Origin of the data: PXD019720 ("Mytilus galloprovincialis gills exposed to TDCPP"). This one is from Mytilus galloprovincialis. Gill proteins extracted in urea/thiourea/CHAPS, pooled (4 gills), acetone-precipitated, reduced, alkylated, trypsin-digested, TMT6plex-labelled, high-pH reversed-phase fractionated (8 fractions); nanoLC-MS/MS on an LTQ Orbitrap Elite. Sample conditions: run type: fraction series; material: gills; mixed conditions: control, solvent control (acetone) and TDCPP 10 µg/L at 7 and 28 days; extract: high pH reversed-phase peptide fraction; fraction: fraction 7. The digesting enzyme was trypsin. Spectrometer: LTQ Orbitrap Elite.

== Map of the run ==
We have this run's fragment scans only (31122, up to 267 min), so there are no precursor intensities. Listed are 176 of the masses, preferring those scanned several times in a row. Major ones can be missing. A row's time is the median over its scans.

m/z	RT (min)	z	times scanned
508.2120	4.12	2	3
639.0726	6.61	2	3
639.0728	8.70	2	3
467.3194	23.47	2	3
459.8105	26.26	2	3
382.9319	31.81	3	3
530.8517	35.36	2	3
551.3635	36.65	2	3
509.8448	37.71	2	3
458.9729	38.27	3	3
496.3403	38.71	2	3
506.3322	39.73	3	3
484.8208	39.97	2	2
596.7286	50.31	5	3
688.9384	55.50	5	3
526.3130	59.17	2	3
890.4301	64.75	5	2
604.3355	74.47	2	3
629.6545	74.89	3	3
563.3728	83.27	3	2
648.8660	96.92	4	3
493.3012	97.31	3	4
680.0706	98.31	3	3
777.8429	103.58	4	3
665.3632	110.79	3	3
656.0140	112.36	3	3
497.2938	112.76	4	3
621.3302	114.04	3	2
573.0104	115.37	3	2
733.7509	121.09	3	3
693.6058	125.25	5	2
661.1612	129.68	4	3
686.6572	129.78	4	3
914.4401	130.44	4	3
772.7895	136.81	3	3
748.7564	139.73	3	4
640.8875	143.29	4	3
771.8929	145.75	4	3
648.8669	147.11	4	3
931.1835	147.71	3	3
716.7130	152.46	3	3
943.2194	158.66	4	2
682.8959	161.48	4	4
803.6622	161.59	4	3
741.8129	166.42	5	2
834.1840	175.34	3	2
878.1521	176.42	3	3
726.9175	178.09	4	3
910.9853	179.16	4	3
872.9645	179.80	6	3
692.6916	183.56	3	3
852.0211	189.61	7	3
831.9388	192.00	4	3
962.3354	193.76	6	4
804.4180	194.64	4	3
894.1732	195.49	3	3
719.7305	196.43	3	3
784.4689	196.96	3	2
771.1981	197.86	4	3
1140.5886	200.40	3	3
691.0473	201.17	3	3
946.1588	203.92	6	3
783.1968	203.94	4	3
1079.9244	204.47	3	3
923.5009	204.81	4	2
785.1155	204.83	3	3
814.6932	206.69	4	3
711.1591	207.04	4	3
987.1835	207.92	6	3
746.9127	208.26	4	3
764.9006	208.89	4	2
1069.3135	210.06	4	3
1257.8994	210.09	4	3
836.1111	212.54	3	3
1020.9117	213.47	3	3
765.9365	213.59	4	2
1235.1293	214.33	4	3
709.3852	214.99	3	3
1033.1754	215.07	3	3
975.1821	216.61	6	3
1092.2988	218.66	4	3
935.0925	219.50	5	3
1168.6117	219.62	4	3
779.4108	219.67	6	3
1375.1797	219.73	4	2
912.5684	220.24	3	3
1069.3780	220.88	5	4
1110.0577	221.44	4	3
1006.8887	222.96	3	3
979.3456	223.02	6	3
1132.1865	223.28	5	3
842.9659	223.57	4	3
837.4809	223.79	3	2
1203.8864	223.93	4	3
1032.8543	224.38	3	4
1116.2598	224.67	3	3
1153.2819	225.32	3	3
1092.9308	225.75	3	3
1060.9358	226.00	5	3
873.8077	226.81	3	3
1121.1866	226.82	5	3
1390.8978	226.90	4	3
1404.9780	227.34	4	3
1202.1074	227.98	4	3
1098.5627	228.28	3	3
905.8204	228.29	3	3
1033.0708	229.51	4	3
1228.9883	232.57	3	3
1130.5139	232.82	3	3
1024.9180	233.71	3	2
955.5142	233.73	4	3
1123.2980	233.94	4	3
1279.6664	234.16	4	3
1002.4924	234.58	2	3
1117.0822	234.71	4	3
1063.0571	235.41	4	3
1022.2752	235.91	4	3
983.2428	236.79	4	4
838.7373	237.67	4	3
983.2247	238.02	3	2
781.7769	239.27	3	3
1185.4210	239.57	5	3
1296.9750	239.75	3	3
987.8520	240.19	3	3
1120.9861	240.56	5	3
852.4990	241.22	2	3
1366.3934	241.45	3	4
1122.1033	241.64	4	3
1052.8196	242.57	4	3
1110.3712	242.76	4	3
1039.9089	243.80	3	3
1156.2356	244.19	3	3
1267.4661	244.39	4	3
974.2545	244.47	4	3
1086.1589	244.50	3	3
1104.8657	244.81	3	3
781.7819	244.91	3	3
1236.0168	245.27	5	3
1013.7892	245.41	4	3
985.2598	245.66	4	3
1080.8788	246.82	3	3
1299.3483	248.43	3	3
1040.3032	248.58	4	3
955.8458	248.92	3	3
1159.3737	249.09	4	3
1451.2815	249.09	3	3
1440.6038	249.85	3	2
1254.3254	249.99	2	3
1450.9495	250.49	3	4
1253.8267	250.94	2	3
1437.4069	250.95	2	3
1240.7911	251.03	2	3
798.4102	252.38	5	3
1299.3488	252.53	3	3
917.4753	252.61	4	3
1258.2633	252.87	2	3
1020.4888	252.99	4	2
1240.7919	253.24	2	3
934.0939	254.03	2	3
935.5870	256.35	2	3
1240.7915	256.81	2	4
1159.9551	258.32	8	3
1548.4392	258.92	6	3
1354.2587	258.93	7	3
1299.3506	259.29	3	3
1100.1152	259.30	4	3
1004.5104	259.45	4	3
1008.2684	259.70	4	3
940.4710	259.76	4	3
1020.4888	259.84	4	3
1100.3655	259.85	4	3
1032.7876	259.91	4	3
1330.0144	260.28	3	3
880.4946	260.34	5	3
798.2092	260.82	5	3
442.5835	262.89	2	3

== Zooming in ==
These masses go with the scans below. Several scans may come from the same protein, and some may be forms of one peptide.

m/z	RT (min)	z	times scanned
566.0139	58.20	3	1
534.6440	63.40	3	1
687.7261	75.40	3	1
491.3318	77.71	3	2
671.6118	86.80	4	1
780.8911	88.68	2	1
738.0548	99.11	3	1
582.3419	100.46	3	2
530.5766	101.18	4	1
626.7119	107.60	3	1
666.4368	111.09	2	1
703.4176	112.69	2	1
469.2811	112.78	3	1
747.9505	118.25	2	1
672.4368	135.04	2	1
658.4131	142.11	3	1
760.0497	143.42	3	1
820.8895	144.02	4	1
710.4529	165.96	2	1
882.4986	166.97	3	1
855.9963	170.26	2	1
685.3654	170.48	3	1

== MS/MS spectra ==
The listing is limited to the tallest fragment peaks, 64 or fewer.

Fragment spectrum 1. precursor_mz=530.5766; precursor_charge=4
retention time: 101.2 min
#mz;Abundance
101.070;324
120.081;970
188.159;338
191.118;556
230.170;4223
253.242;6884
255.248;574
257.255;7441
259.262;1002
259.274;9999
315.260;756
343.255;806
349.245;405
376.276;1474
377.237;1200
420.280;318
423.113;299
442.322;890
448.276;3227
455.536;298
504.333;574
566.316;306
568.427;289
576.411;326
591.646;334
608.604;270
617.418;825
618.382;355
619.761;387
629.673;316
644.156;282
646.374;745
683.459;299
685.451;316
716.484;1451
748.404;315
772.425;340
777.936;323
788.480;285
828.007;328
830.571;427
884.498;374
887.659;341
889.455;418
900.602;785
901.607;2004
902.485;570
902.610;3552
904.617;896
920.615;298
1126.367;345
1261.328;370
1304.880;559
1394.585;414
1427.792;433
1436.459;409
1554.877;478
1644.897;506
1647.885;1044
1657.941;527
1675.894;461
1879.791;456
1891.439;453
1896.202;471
Annotated peaks: 101.070 Q immonium, 120.081 F immonium, 230.170 intact tag, 349.245 a1, 376.276 y1, 377.237 b1, 420.280 a2, 448.276 b2, 618.382 a4, 646.374 b4, 828.007 y10-NH3^2, 889.455 b6
Peptide candidates:
  (+229.16)-FAPTQDRDLLK(+229.16)K(+229.16), 0.80
  anything else, 0.20
Protein: Erythrocyte membrane protein band 4.1 (MGAL_10B051816, A0A8B6ENJ2), if the peptide is right

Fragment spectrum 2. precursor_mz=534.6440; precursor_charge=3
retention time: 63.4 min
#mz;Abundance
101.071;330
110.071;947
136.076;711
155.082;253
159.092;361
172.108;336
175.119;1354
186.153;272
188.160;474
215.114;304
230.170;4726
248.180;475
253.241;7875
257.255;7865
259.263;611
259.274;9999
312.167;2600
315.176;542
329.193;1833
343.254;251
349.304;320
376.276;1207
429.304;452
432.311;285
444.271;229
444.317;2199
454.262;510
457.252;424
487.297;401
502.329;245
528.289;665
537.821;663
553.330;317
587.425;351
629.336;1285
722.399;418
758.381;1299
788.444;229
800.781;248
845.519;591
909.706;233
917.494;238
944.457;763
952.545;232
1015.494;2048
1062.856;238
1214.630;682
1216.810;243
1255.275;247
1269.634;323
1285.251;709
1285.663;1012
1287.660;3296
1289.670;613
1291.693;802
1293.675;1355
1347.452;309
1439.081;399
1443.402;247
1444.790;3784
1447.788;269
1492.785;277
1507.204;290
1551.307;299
Annotated peaks: 101.071 Q immonium, 159.092 W immonium, 175.119 y1, 215.114 y2-NH3, 230.170 intact tag, 312.167 y3-NH3, 329.193 y3, 457.252 y4, 487.297 b4^2, 528.289 y5, 537.821 b5^2, 587.425 b1, 629.336 y6, 758.381 y7, 944.457 y8, 1015.494 y9
Peptide candidates:
  (+229.16)-K(+229.16)AWETAQPGR, 0.99
Protein: Androglobin (MGAL_10B065436, A0A8B6EPP0)

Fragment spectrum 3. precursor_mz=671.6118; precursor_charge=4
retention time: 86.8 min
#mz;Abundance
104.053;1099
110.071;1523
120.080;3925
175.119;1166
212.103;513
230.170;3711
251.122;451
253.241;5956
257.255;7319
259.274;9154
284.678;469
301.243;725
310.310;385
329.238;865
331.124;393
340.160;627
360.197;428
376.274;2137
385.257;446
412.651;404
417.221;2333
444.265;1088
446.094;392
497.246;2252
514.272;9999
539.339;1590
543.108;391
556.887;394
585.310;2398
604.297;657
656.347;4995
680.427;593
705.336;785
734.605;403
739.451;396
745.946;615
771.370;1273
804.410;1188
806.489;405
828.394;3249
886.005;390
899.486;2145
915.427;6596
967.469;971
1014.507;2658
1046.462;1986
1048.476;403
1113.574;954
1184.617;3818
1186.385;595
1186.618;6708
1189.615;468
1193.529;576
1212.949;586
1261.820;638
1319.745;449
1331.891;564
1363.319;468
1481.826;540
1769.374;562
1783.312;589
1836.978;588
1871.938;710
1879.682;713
Annotated peaks: 104.053 M immonium, 120.080 F immonium, 175.119 y1, 212.103 internal-PGG, 230.170 intact tag, 331.124 internal-SGDA, 340.160 internal-PGGQ, 360.197 y3, 417.221 y4, 497.246 y5-NH3, 514.272 y5, 585.310 y6, 656.347 y7, 680.427 b7^2, 745.946 b8^2, 771.370 y8, 828.394 y9, 915.427 y10, 1046.462 y11, 1193.529 y12
Peptide candidates:
  (+229.16)-AK(+229.16)K(+229.16)GEASMFMSGDAAPGGQR, 0.99
Protein: LIM domain-binding protein 3 (MGAL_10B062920, A0A8B6DNG4)

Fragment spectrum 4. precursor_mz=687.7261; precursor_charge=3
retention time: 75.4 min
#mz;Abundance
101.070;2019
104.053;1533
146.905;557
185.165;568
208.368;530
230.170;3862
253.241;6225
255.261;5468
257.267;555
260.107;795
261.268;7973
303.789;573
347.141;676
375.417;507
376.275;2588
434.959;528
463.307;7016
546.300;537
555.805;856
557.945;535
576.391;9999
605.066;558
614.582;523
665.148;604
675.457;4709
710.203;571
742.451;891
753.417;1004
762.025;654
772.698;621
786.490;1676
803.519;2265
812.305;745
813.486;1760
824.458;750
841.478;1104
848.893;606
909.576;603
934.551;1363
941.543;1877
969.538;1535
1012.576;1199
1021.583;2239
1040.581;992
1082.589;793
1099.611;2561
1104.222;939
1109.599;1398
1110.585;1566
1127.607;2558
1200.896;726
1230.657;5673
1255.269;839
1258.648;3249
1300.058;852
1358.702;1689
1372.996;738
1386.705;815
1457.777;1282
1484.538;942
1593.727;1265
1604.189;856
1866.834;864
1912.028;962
Annotated peaks: 101.070 Q immonium, 104.053 M immonium, 230.170 intact tag, 260.107 internal-MQ, 376.275 y1, 463.307 y2, 555.805 b8-NH3^2, 576.391 y3, 675.457 y4, 753.417 b4-NH3, 786.490 y5-NH3, 803.519 y5, 813.486 a5, 824.458 b5-NH3, 841.478 b5, 934.551 y6, 941.543 a6, 969.538 b6, 1012.576 a7, 1021.583 y7, 1040.581 b7, 1099.611 a8, 1109.599 b8-H2O, 1110.585 b8-NH3, 1127.607 b8, 1230.657 a9, 1258.648 b9, 1358.702 a10, 1386.705 b10
Peptide candidates:
  (+229.16)-RQQQAQASMQVLSK(+229.16), 0.99
Protein: Eukaryotic translation initiation factor 3 subunit D (MGAL_10B036759, A0A8B6EC57)

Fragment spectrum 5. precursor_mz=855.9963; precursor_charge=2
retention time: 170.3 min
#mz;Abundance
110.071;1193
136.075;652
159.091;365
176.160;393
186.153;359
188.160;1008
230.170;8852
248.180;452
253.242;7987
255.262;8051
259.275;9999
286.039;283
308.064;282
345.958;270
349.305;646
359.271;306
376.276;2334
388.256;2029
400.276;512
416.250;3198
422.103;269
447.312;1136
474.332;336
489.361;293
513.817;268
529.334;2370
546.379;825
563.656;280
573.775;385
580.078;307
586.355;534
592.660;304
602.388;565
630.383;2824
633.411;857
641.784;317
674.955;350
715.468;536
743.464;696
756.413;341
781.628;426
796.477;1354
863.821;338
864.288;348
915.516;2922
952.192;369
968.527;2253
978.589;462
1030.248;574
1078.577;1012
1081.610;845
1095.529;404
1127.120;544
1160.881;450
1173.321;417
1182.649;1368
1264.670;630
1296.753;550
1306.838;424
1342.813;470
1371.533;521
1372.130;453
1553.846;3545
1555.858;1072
Annotated peaks: 136.075 Y immonium, 159.091 W immonium, 230.170 intact tag, 376.276 y1, 388.256 a1, 416.250 b1, 447.312 y2, 529.334 b2, 546.379 y3, 602.388 a3, 630.383 b3, 633.411 y4, 715.468 a4, 743.464 b4, 796.477 y5, 915.516 b6, 968.527 y7, 1078.577 b7, 1081.610 y8, 1182.649 y9, 1264.670 b9
Peptide candidates:
  (+229.16)-WLTIGDYSVAK(+229.16), 0.99
Protein: A-kinase anchor protein 14 (MGAL_10B037003, A0A8B6G407)

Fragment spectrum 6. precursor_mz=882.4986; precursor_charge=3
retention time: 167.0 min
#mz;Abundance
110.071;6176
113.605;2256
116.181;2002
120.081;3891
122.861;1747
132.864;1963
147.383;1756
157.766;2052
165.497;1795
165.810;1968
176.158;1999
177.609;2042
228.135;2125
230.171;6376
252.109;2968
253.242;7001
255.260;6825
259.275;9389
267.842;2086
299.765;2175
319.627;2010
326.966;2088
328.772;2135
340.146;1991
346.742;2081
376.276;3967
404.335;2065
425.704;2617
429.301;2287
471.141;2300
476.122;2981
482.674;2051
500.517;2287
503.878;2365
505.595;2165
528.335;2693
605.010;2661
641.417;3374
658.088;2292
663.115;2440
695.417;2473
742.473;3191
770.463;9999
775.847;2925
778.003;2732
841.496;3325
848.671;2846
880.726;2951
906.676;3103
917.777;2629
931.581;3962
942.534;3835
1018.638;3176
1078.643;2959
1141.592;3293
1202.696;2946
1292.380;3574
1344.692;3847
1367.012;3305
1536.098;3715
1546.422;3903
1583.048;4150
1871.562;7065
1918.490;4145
Annotated peaks: 110.071 H immonium, 120.081 F immonium, 230.171 intact tag, 376.276 y1, 429.301 a2, 528.335 b3, 641.417 b4, 770.463 b5, 841.496 b6, 931.581 y6, 942.534 b7, 1078.643 y7, 1202.696 b9
Peptide candidates:
  (+229.16)-NLALEATFINHNFSQQVLK(+229.16), 0.99
Protein: Eukaryotic translation initiation factor 3 subunit D (MGAL_10B036759, A0A8B6EC57)

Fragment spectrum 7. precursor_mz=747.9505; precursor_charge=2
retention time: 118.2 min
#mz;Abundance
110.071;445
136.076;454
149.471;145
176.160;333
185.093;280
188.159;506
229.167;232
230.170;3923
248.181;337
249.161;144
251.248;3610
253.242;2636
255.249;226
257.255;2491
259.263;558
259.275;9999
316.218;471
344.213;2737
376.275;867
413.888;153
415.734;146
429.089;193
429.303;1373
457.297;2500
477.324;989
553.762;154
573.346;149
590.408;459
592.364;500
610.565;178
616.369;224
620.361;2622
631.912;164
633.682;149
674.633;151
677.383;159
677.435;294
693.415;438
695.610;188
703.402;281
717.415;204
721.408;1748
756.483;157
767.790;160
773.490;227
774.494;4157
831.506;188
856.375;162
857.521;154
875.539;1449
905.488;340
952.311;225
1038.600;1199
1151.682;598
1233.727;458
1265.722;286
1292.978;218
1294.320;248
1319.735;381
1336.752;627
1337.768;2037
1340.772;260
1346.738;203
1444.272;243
Annotated peaks: 136.076 Y immonium, 185.093 internal-PS, 230.170 intact tag, 316.218 a1, 344.213 b1, 376.275 y1, 429.303 a2, 457.297 b2, 477.324 y2, 590.408 y3, 592.364 a3, 620.361 b3, 677.435 y4, 693.415 a4, 703.402 b4-H2O, 721.408 b4, 756.483 y5-H2O, 774.494 y5, 857.521 y6-H2O, 875.539 y6, 905.488 b6, 1038.600 y7, 1151.682 y8
Peptide candidates:
  (+229.16)-NLYTPSLTK(+229.16), 0.99
Protein: Polymerase nucleotidyl transferase domain-containing protein (MGAL_10B082725, A0A8B6GSR3)

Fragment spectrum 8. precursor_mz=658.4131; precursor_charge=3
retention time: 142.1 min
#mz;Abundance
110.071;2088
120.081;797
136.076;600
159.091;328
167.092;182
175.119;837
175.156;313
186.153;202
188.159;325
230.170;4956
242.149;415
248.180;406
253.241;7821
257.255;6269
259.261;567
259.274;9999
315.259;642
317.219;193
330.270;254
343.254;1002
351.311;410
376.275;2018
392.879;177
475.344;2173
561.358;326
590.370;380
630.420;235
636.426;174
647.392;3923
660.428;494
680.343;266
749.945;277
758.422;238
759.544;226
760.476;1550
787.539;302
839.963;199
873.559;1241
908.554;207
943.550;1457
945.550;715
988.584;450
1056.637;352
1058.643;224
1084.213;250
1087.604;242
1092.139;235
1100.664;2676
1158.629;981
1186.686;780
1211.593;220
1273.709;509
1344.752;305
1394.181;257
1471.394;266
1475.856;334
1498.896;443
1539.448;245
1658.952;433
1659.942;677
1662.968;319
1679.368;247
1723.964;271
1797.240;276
Annotated peaks: 230.170 intact tag, 315.259 a1, 343.254 b1, 376.275 y1, 475.344 y2, 590.370 y3, 647.392 y4, 749.945 b10^2, 759.544 a3, 760.476 y5, 787.539 b3, 873.559 y6, 988.584 y7, 1100.664 b6, 1186.686 y9, 1273.709 y10, 1498.896 b10
Peptide candidates:
  (+229.16)-IK(+229.16)SPTDILGDVK(+229.16), 0.99
Protein: adenosine deaminase (MGAL_10B091902, A0A8B6DHM3)

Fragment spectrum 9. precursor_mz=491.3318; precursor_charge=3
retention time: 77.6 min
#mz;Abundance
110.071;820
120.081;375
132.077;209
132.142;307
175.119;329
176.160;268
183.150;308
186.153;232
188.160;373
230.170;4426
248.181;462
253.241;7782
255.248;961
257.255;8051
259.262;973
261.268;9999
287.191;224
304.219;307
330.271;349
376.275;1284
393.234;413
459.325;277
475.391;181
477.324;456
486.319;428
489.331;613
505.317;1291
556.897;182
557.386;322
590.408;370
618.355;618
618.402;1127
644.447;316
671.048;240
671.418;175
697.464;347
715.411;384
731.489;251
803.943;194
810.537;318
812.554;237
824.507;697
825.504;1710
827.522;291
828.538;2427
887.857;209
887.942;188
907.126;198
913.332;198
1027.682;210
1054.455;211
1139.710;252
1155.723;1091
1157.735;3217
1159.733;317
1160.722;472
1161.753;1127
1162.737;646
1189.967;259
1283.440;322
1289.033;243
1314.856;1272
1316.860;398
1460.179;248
Annotated peaks: 230.170 intact tag, 287.191 b1, 376.275 y1, 505.317 y2, 618.402 y3, 644.447 b2, 731.489 y4, 828.538 y5
Peptide candidates:
  (+229.16)-GK(+229.16)PIIEK(+229.16), 0.90
Protein: adenosine deaminase (MGAL_10B091902, A0A8B6DHM3)

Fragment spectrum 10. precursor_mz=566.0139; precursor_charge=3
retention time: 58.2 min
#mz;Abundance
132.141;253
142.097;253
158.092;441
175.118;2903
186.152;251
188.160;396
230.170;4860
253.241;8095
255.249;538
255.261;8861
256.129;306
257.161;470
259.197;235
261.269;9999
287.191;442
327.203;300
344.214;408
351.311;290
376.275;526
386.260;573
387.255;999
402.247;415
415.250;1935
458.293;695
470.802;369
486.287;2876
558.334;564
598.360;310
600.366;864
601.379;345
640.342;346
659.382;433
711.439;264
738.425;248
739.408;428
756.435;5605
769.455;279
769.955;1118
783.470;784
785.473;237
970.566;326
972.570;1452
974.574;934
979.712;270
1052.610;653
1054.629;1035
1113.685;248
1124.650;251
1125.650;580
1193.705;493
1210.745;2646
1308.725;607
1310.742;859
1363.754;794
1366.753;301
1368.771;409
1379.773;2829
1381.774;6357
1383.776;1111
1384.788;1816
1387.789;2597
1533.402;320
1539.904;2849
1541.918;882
Annotated peaks: 158.092 y1-NH3, 175.118 y1, 230.170 intact tag, 256.129 internal-PTG, 257.161 y2-NH3, 259.197 a1, 287.191 b1, 327.203 internal-VGAV, 344.214 b2, 387.255 a3, 402.247 y4, 415.250 b3, 458.293 a4, 470.802 b6^2, 486.287 b4, 558.334 y6, 598.360 b9^2, 659.382 y7, 738.425 y8-H2O, 739.408 y8-NH3, 756.435 y8, 1113.685 y9, 1210.745 y10
Peptide candidates:
  (+229.16)-GGAAPK(+229.16)PTGVGAVR, 0.99
Protein: LIM domain-binding protein 3 (MGAL_10B062920, A0A8B6DNG4)

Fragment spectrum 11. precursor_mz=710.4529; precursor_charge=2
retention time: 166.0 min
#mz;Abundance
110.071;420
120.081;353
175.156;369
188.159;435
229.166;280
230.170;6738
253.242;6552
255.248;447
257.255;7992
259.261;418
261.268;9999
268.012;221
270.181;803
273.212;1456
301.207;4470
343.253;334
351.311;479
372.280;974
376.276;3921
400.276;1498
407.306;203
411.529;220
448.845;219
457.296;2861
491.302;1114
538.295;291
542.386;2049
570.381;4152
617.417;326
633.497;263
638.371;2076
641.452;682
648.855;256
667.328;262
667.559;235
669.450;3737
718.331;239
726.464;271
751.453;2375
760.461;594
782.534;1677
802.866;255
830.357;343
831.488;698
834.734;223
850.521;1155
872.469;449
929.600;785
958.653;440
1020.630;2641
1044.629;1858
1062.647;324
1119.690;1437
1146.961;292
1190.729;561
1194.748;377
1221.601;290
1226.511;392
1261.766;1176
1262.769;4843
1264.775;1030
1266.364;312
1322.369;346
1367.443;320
Annotated peaks: 120.081 F immonium, 230.170 intact tag, 270.181 internal-VGL, 273.212 a1, 301.207 b1, 372.280 a2, 376.276 y1, 400.276 b2, 457.296 b3, 491.302 y2, 542.386 a4, 570.381 b4, 638.371 y3, 641.452 a5, 669.450 b5, 751.453 y4, 782.534 b6, 850.521 y5, 929.600 b7, 1020.630 y7, 1044.629 b8, 1119.690 y8
Peptide candidates:
  (+229.16)-AVGLVLFDK(+229.16), 0.99
Protein: Erythrocyte membrane protein band 4.1 (MGAL_10B051816, A0A8B6ENJ2)

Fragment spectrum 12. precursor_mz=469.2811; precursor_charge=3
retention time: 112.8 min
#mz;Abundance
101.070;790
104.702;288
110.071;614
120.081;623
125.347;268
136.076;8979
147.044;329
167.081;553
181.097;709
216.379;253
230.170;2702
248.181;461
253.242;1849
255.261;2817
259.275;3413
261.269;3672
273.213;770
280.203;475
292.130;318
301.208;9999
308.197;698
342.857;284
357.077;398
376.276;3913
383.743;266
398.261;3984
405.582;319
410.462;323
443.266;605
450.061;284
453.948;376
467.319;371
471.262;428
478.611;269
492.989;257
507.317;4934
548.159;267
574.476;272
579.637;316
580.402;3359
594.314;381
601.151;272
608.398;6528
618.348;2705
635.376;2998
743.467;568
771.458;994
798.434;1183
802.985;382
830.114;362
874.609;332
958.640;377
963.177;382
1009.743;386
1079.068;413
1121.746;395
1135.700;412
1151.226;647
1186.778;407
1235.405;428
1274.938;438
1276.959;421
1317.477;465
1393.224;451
Annotated peaks: 101.070 Q immonium, 136.076 Y immonium, 230.170 intact tag, 273.213 a1, 292.130 internal-YQ, 301.208 b1, 308.197 internal-PPL, 376.276 y1, 398.261 b2, 467.319 a3, 471.262 internal-PPLY, 507.317 y2, 580.402 a4, 608.398 b4, 618.348 y3-NH3, 635.376 y3, 743.467 a5, 771.458 b5, 798.434 y4
Peptide candidates:
  (+229.16)-APPLYQMK(+229.16), 0.99
Protein: 60S ribosomal protein L18a (MGAL_10B061238, A0A8B6F3Z0)

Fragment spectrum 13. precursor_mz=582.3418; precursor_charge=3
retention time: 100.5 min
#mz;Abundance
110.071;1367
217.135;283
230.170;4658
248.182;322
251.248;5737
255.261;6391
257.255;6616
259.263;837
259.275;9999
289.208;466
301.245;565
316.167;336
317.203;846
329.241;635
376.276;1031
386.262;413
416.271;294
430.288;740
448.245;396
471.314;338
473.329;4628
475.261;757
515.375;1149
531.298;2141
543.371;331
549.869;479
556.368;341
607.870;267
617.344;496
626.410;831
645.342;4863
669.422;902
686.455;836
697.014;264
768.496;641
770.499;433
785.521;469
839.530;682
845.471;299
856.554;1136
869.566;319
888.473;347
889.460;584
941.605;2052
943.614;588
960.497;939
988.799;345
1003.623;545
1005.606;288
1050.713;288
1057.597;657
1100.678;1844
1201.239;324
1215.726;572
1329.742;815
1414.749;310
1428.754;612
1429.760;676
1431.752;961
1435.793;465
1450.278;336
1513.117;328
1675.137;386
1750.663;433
Annotated peaks: 230.170 intact tag, 289.208 a1, 316.167 internal-PFA, 317.203 b1, 376.276 y1, 416.271 b2, 473.329 y2, 531.298 b3, 607.870 y9^2, 617.344 a4, 645.342 b4, 669.422 y4-NH3, 686.455 y4, 768.496 y5-NH3, 785.521 y5, 839.530 y6-NH3, 856.554 y6, 889.460 b6, 960.497 b7, 1003.623 y7, 1100.678 y8, 1329.742 y10
Peptide candidates:
  (+229.16)-SVDNPFAVGRPK(+229.16), 0.99
Protein: Numb (MGAL_10B030547, A0A8B6DVH1)

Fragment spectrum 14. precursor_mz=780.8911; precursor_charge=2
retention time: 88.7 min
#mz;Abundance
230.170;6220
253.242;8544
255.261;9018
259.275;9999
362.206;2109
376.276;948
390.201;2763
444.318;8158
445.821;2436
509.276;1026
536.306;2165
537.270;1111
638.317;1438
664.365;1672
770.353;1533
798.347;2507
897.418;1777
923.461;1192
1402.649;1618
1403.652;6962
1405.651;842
Annotated peaks: 230.170 intact tag, 362.206 a1, 376.276 y1, 390.201 b1, 509.276 a2, 536.306 y2, 537.270 b2, 638.317 b3, 664.365 y3, 770.353 a4, 798.347 b4, 897.418 b5, 923.461 y5
Peptide candidates:
  (+229.16)-C(+57.02)FTC(+57.02)VQC(+57.02)K(+229.16), 0.99
Protein: LIM domain-binding protein 3 (MGAL_10B062920, A0A8B6DNG4)

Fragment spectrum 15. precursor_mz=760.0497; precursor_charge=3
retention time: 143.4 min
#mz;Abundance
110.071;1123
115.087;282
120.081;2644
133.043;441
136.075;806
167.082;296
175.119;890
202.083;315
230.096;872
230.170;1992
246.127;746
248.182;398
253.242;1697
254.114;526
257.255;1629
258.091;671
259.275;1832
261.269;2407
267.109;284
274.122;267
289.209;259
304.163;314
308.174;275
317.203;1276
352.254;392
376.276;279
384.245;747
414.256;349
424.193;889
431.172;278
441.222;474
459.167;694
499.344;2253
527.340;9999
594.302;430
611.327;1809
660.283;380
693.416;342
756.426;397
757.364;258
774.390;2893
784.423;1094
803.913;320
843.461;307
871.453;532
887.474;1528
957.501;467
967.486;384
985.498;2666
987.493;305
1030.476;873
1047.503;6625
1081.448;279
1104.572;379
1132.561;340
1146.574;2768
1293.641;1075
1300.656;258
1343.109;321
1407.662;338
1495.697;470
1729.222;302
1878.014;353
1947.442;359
Annotated peaks: 110.071 H immonium, 120.081 F immonium, 133.043 C(cam) immonium, 136.075 Y immonium, 175.119 y1, 202.083 internal-SN, 230.096 internal-PC(+57.02)-CO, 230.170 intact tag, 246.127 internal-C(+57.02)L-CO, 258.091 internal-PC(+57.02), 267.109 internal-HE, 274.122 internal-C(+57.02)L, 289.209 a1, 304.163 y2, 308.174 internal-GLH, 317.203 b1, 414.256 b2, 424.193 y3-NH3, 441.222 y3, 459.167 internal-PC(+57.02)SN, 499.344 a3, 527.340 b3, 594.302 y5-NH3, 611.327 y5, 756.426 a5, 757.364 y6-NH3, 774.390 y6, 784.423 b5, 843.461 a6, 871.453 b6, 887.474 y7, 957.501 a7, 967.486 b7-H2O, 985.498 b7, 1030.476 y8-NH3, 1047.503 y8, 1104.572 a8, 1132.561 b8, 1146.574 y9, 1293.641 y10
Peptide candidates:
  (+229.16)-SPIPC(+57.02)SNFVC(+57.02)LYGLHER, 0.99
Protein: CFAP61 dimerisation domain-containing protein (MGAL_10B078472, A0A8B6FQD9)

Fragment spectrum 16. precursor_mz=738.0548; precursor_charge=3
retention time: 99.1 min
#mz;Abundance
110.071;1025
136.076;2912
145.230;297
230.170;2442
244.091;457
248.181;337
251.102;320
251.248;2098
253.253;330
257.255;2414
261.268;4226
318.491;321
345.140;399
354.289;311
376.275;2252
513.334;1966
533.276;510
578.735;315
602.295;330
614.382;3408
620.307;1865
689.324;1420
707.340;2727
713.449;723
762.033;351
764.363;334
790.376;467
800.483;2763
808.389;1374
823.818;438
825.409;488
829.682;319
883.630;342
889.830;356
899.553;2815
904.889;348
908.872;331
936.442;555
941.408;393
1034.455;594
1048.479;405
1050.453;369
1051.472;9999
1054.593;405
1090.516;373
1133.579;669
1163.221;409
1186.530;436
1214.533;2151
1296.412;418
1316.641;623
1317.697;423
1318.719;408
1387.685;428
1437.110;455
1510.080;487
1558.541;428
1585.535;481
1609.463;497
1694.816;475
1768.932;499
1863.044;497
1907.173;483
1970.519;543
Annotated peaks: 110.071 H immonium, 136.076 Y immonium, 230.170 intact tag, 244.091 internal-QD, 345.140 internal-TQD, 376.275 y1, 513.334 y2, 533.276 b3, 602.295 b4-H2O, 614.382 y3, 620.307 b4, 689.324 b5-H2O, 707.340 b5, 713.449 y4, 790.376 b6-H2O, 800.483 y5, 808.389 b6, 899.553 y6, 936.442 b7, 1034.455 b8-NH3, 1051.472 b8, 1214.533 b9
Peptide candidates:
  (+229.16)-DSTSSTQDYVVSVTHK(+229.16), 0.99
Protein: Tyrosine-protein kinase shark (MGAL_10B045549, A0A8B6FTS3)

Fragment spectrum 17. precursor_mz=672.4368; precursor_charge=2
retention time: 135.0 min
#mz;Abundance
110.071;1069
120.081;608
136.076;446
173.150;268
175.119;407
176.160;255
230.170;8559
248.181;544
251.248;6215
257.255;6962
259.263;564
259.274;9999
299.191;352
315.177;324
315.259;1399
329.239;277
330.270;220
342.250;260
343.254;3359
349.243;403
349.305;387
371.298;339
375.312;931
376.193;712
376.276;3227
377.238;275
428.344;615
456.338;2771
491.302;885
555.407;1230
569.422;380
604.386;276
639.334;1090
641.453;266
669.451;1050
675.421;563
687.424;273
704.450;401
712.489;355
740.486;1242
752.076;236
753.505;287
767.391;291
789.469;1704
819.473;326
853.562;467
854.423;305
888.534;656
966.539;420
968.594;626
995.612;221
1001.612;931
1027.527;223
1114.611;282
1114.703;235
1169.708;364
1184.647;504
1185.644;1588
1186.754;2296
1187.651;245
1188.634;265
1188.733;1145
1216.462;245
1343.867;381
Annotated peaks: 230.170 intact tag, 315.259 a1, 343.254 b1, 376.276 y1, 428.344 a2, 456.338 b2, 491.302 y2, 569.422 b3, 604.386 y3, 712.489 a5, 740.486 b5, 853.562 b6, 888.534 y6, 968.594 b7, 1001.612 y7, 1343.867 parent
Peptide candidates:
  (+229.16)-IILNGLDK(+229.16), 0.98
Protein: DNA ligase (MGAL_10B077803, A0A8B6C3N3)

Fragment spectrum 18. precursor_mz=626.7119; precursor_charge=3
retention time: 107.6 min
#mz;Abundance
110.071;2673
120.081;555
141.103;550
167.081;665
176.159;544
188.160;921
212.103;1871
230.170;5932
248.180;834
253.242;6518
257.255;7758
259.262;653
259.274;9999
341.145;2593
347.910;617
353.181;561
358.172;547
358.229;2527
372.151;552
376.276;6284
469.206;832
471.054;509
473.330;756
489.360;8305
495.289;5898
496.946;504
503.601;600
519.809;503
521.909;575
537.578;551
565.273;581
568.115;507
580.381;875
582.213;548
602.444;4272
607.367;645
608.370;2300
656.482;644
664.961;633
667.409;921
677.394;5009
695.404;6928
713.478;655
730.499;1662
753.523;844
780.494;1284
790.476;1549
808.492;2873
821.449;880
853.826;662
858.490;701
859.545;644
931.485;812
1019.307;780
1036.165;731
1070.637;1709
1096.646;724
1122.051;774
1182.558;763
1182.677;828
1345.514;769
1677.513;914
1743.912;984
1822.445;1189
Annotated peaks: 110.071 H immonium, 212.103 internal-PN, 230.170 intact tag, 341.145 internal-PNE, 358.229 b1, 372.151 internal-NEQ, 376.276 y1, 469.206 internal-PNEQ, 489.360 y2, 495.289 b2, 580.381 a3, 602.444 y3, 608.370 b3, 667.409 a4, 677.394 b4-H2O, 695.404 b4, 713.478 y4-NH3, 730.499 y4, 780.494 a5, 790.476 b5-H2O, 808.492 b5, 859.545 y5, 1070.637 y7
Peptide candidates:
  (+229.16)-QHLSIPNEQIIK(+229.16), 0.99
Protein: Putative C1q domain containing protein MgC1q17 (MgC1q17, F0V454)

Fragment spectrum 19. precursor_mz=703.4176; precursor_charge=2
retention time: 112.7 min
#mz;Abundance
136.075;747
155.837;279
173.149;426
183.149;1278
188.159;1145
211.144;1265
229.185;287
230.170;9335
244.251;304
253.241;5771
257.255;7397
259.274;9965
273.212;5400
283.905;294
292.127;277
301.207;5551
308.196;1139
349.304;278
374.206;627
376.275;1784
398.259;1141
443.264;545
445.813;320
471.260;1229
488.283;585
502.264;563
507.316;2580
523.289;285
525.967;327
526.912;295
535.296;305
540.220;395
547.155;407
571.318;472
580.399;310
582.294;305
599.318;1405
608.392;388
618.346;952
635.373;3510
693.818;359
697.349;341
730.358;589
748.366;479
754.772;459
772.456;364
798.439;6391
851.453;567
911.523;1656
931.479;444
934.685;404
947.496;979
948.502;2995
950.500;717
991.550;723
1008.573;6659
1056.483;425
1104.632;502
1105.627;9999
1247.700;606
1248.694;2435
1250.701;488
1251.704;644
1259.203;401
Same neutral mass as scan 12, in a different charge state and at about the same time. Recurring here: that scan's b1, b2, b4, y1, y2, y3 and y4.
Annotated peaks: 136.075 Y immonium, 183.149 internal-PL-CO, 211.144 internal-PL, 230.170 intact tag, 273.212 a1, 292.127 internal-YQ, 301.207 b1, 308.196 internal-PPL, 374.206 internal-PLY, 376.275 y1, 398.259 b2, 471.260 internal-PPLY, 502.264 internal-PLYQ, 507.316 y2, 580.399 a4, 599.318 internal-PPLYQ, 608.392 b4, 618.346 y3-NH3, 635.373 y3, 730.358 internal-PPLYQM, 798.439 y4, 911.523 y5, 991.550 y6-NH3, 1008.573 y6, 1105.627 y7
Peptide candidates:
  (+229.16)-APPLYQMK(+229.16), 0.99
Protein: 60S ribosomal protein L18a (MGAL_10B061238, A0A8B6F3Z0)

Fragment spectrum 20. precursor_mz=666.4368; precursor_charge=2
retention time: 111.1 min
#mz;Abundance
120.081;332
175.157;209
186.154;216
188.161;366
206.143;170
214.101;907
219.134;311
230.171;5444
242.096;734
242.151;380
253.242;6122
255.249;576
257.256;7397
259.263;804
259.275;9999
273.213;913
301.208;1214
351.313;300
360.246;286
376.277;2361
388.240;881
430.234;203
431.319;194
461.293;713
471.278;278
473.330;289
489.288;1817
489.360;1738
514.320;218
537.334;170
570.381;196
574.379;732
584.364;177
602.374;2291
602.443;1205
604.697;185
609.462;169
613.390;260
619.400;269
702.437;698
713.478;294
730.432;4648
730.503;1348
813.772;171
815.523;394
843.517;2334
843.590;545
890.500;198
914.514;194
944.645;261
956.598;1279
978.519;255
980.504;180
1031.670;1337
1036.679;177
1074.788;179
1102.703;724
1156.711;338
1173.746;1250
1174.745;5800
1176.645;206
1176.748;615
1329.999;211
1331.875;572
Annotated peaks: 230.171 intact tag, 273.213 a1, 301.208 b1, 360.246 a2, 376.277 y1, 388.240 b2, 430.234 internal-STIQ, 461.293 a3, 471.278 b3-H2O, 489.288 b3, 489.360 y2, 574.379 a4, 584.364 b4-H2O, 602.374 b4, 602.443 y3, 702.437 a5, 713.478 y4-NH3, 730.432 b5, 730.503 y4, 815.523 a6, 843.517 b6, 843.590 y5, 944.645 y6, 956.598 b7, 1031.670 y7, 1331.875 parent
Peptide candidates:
  (+229.16)-ASTIQIIK(+229.16), 0.99
Protein: 60S ribosomal protein L18a (MGAL_10B061238, A0A8B6F3Z0)

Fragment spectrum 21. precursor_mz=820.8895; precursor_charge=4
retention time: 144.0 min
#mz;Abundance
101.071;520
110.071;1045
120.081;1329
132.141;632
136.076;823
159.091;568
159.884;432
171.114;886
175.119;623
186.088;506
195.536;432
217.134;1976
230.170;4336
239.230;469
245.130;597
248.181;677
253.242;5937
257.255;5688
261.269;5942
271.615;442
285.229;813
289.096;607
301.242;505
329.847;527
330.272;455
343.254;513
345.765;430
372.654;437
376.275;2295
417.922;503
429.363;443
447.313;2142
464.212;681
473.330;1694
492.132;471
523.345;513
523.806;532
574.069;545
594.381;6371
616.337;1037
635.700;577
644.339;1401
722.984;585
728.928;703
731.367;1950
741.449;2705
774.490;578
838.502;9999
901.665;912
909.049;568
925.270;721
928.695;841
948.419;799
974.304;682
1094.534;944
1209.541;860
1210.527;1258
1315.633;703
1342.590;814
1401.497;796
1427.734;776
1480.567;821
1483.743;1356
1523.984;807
Annotated peaks: 101.071 Q immonium, 110.071 H immonium, 120.081 F immonium, 136.076 Y immonium, 230.170 intact tag, 376.275 y1, 447.313 y2, 594.381 y3, 616.337 a3, 644.339 b3, 731.367 b4, 741.449 y4, 838.502 y5, 948.419 b6, 1209.541 b8
Peptide candidates:
  (+229.16)-NYHSGC(+57.02)FNC(+57.02)STC(+57.02)QIGLEGQPFFAK(+229.16), 0.90
Protein: LIM domain-binding protein 3 (MGAL_10B062920, A0A8B6DNG4)

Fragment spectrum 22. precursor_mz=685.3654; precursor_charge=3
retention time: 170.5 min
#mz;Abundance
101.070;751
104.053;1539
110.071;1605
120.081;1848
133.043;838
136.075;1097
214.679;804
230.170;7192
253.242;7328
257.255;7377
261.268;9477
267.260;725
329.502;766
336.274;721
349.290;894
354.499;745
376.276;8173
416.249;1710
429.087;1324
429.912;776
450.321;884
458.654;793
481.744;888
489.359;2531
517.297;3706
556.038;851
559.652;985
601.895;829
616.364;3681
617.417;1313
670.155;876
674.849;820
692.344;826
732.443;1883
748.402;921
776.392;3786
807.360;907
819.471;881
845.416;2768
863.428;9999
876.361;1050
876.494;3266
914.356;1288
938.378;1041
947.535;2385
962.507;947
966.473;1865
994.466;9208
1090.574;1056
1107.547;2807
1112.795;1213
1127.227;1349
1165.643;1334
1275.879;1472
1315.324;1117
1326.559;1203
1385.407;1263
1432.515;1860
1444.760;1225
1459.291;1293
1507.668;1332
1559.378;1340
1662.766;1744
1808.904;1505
Annotated peaks: 101.070 Q immonium, 104.053 M immonium, 133.043 C(cam) immonium, 230.170 intact tag, 376.276 y1, 416.249 b1, 489.359 y2, 517.297 b2, 616.364 b3, 617.417 y3, 732.443 y4, 748.402 a4, 776.392 b4, 819.471 y5, 845.416 b5-H2O, 863.428 b5, 876.494 y6, 947.535 y7, 966.473 a6, 994.466 b6, 1107.547 b7
Peptide candidates:
  (+229.16)-WTVC(+57.02)SMLAGSDQIK(+229.16), 0.99
Protein: Eukaryotic translation initiation factor 3 subunit D (MGAL_10B036759, A0A8B6EC57)

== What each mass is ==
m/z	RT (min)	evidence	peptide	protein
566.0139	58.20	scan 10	(+229.16)-GGAAPK(+229.16)PTGVGAVR	LIM domain-binding protein 3 (A0A8B6DNG4)
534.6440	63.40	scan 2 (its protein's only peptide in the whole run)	(+229.16)-K(+229.16)AWETAQPGR	Androglobin (A0A8B6EPP0) (rests on one peptide)
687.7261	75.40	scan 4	(+229.16)-RQQQAQASMQVLSK(+229.16)	Eukaryotic translation initiation factor 3 subunit D (A0A8B6EC57)
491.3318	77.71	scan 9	(+229.16)-GK(+229.16)PIIEK(+229.16)	adenosine deaminase (A0A8B6DHM3)
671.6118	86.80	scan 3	(+229.16)-AK(+229.16)K(+229.16)GEASMFMSGDAAPGGQR	LIM domain-binding protein 3 (A0A8B6DNG4)
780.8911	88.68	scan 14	(+229.16)-C(+57.02)FTC(+57.02)VQC(+57.02)K(+229.16)	LIM domain-binding protein 3 (A0A8B6DNG4)
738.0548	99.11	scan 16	(+229.16)-DSTSSTQDYVVSVTHK(+229.16)	Tyrosine-protein kinase shark (A0A8B6FTS3)
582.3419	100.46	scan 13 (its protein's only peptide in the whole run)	(+229.16)-SVDNPFAVGRPK(+229.16)	Numb (A0A8B6DVH1) (rests on one peptide)
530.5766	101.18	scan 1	(+229.16)-FAPTQDRDLLK(+229.16)K(+229.16) (uncertain)	Erythrocyte membrane protein band 4.1 (A0A8B6ENJ2), if the peptide is right
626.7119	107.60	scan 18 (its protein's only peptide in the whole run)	(+229.16)-QHLSIPNEQIIK(+229.16)	MgC1q17 (rests on one peptide)
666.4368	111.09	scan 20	(+229.16)-ASTIQIIK(+229.16)	60S ribosomal protein L18a (A0A8B6F3Z0)
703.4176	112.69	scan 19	(+229.16)-APPLYQMK(+229.16)	60S ribosomal protein L18a (A0A8B6F3Z0)
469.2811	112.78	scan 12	(+229.16)-APPLYQMK(+229.16)	60S ribosomal protein L18a (A0A8B6F3Z0)
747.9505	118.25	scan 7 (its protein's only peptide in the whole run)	(+229.16)-NLYTPSLTK(+229.16)	Polymerase nucleotidyl transferase domain-containing protein (A0A8B6GSR3) (rests on one peptide)
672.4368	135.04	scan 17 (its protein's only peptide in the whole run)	(+229.16)-IILNGLDK(+229.16)	DNA ligase (A0A8B6C3N3) (rests on one peptide)
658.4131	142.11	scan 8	(+229.16)-IK(+229.16)SPTDILGDVK(+229.16)	adenosine deaminase (A0A8B6DHM3)
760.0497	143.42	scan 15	(+229.16)-SPIPC(+57.02)SNFVC(+57.02)LYGLHER	CFAP61 dimerisation domain-containing protein (A0A8B6FQD9)
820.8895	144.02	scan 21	(+229.16)-NYHSGC(+57.02)FNC(+57.02)STC(+57.02)QIGLEGQPFFAK(+229.16)	LIM domain-binding protein 3 (A0A8B6DNG4)
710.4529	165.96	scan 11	(+229.16)-AVGLVLFDK(+229.16)	Erythrocyte membrane protein band 4.1 (A0A8B6ENJ2)
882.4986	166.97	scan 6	(+229.16)-NLALEATFINHNFSQQVLK(+229.16)	Eukaryotic translation initiation factor 3 subunit D (A0A8B6EC57)
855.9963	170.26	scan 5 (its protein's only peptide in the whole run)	(+229.16)-WLTIGDYSVAK(+229.16)	A-kinase anchor protein 14 (A0A8B6G407) (rests on one peptide)
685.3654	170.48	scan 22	(+229.16)-WTVC(+57.02)SMLAGSDQIK(+229.16)	Eukaryotic translation initiation factor 3 subunit D (A0A8B6EC57)

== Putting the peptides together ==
- Scans 3, 10, 14 and 21: 4 peptides of LIM domain-binding protein 3 (MGAL_10B062920, A0A8B6DNG4). These scans cover residues 272-305, 393-400 and 449-472 of its 483 residues.
- Scans 4, 6 and 22: 3 peptides of Eukaryotic translation initiation factor 3 subunit D (MGAL_10B036759, A0A8B6EC57). These scans cover residues 113-126, 314-332 and 436-449 of its 573 residues.
- Scans 8 and 9: 2 peptides of adenosine deaminase (MGAL_10B091902, A0A8B6DHM3). These scans cover residues 25-31 and 230-241 of its 463 residues.
- Scans 12, 19 and 20: 2 peptides of 60S ribosomal protein L18a (MGAL_10B061238, A0A8B6F3Z0). These scans cover residues 24-31 and 121-128 of its 176 residues.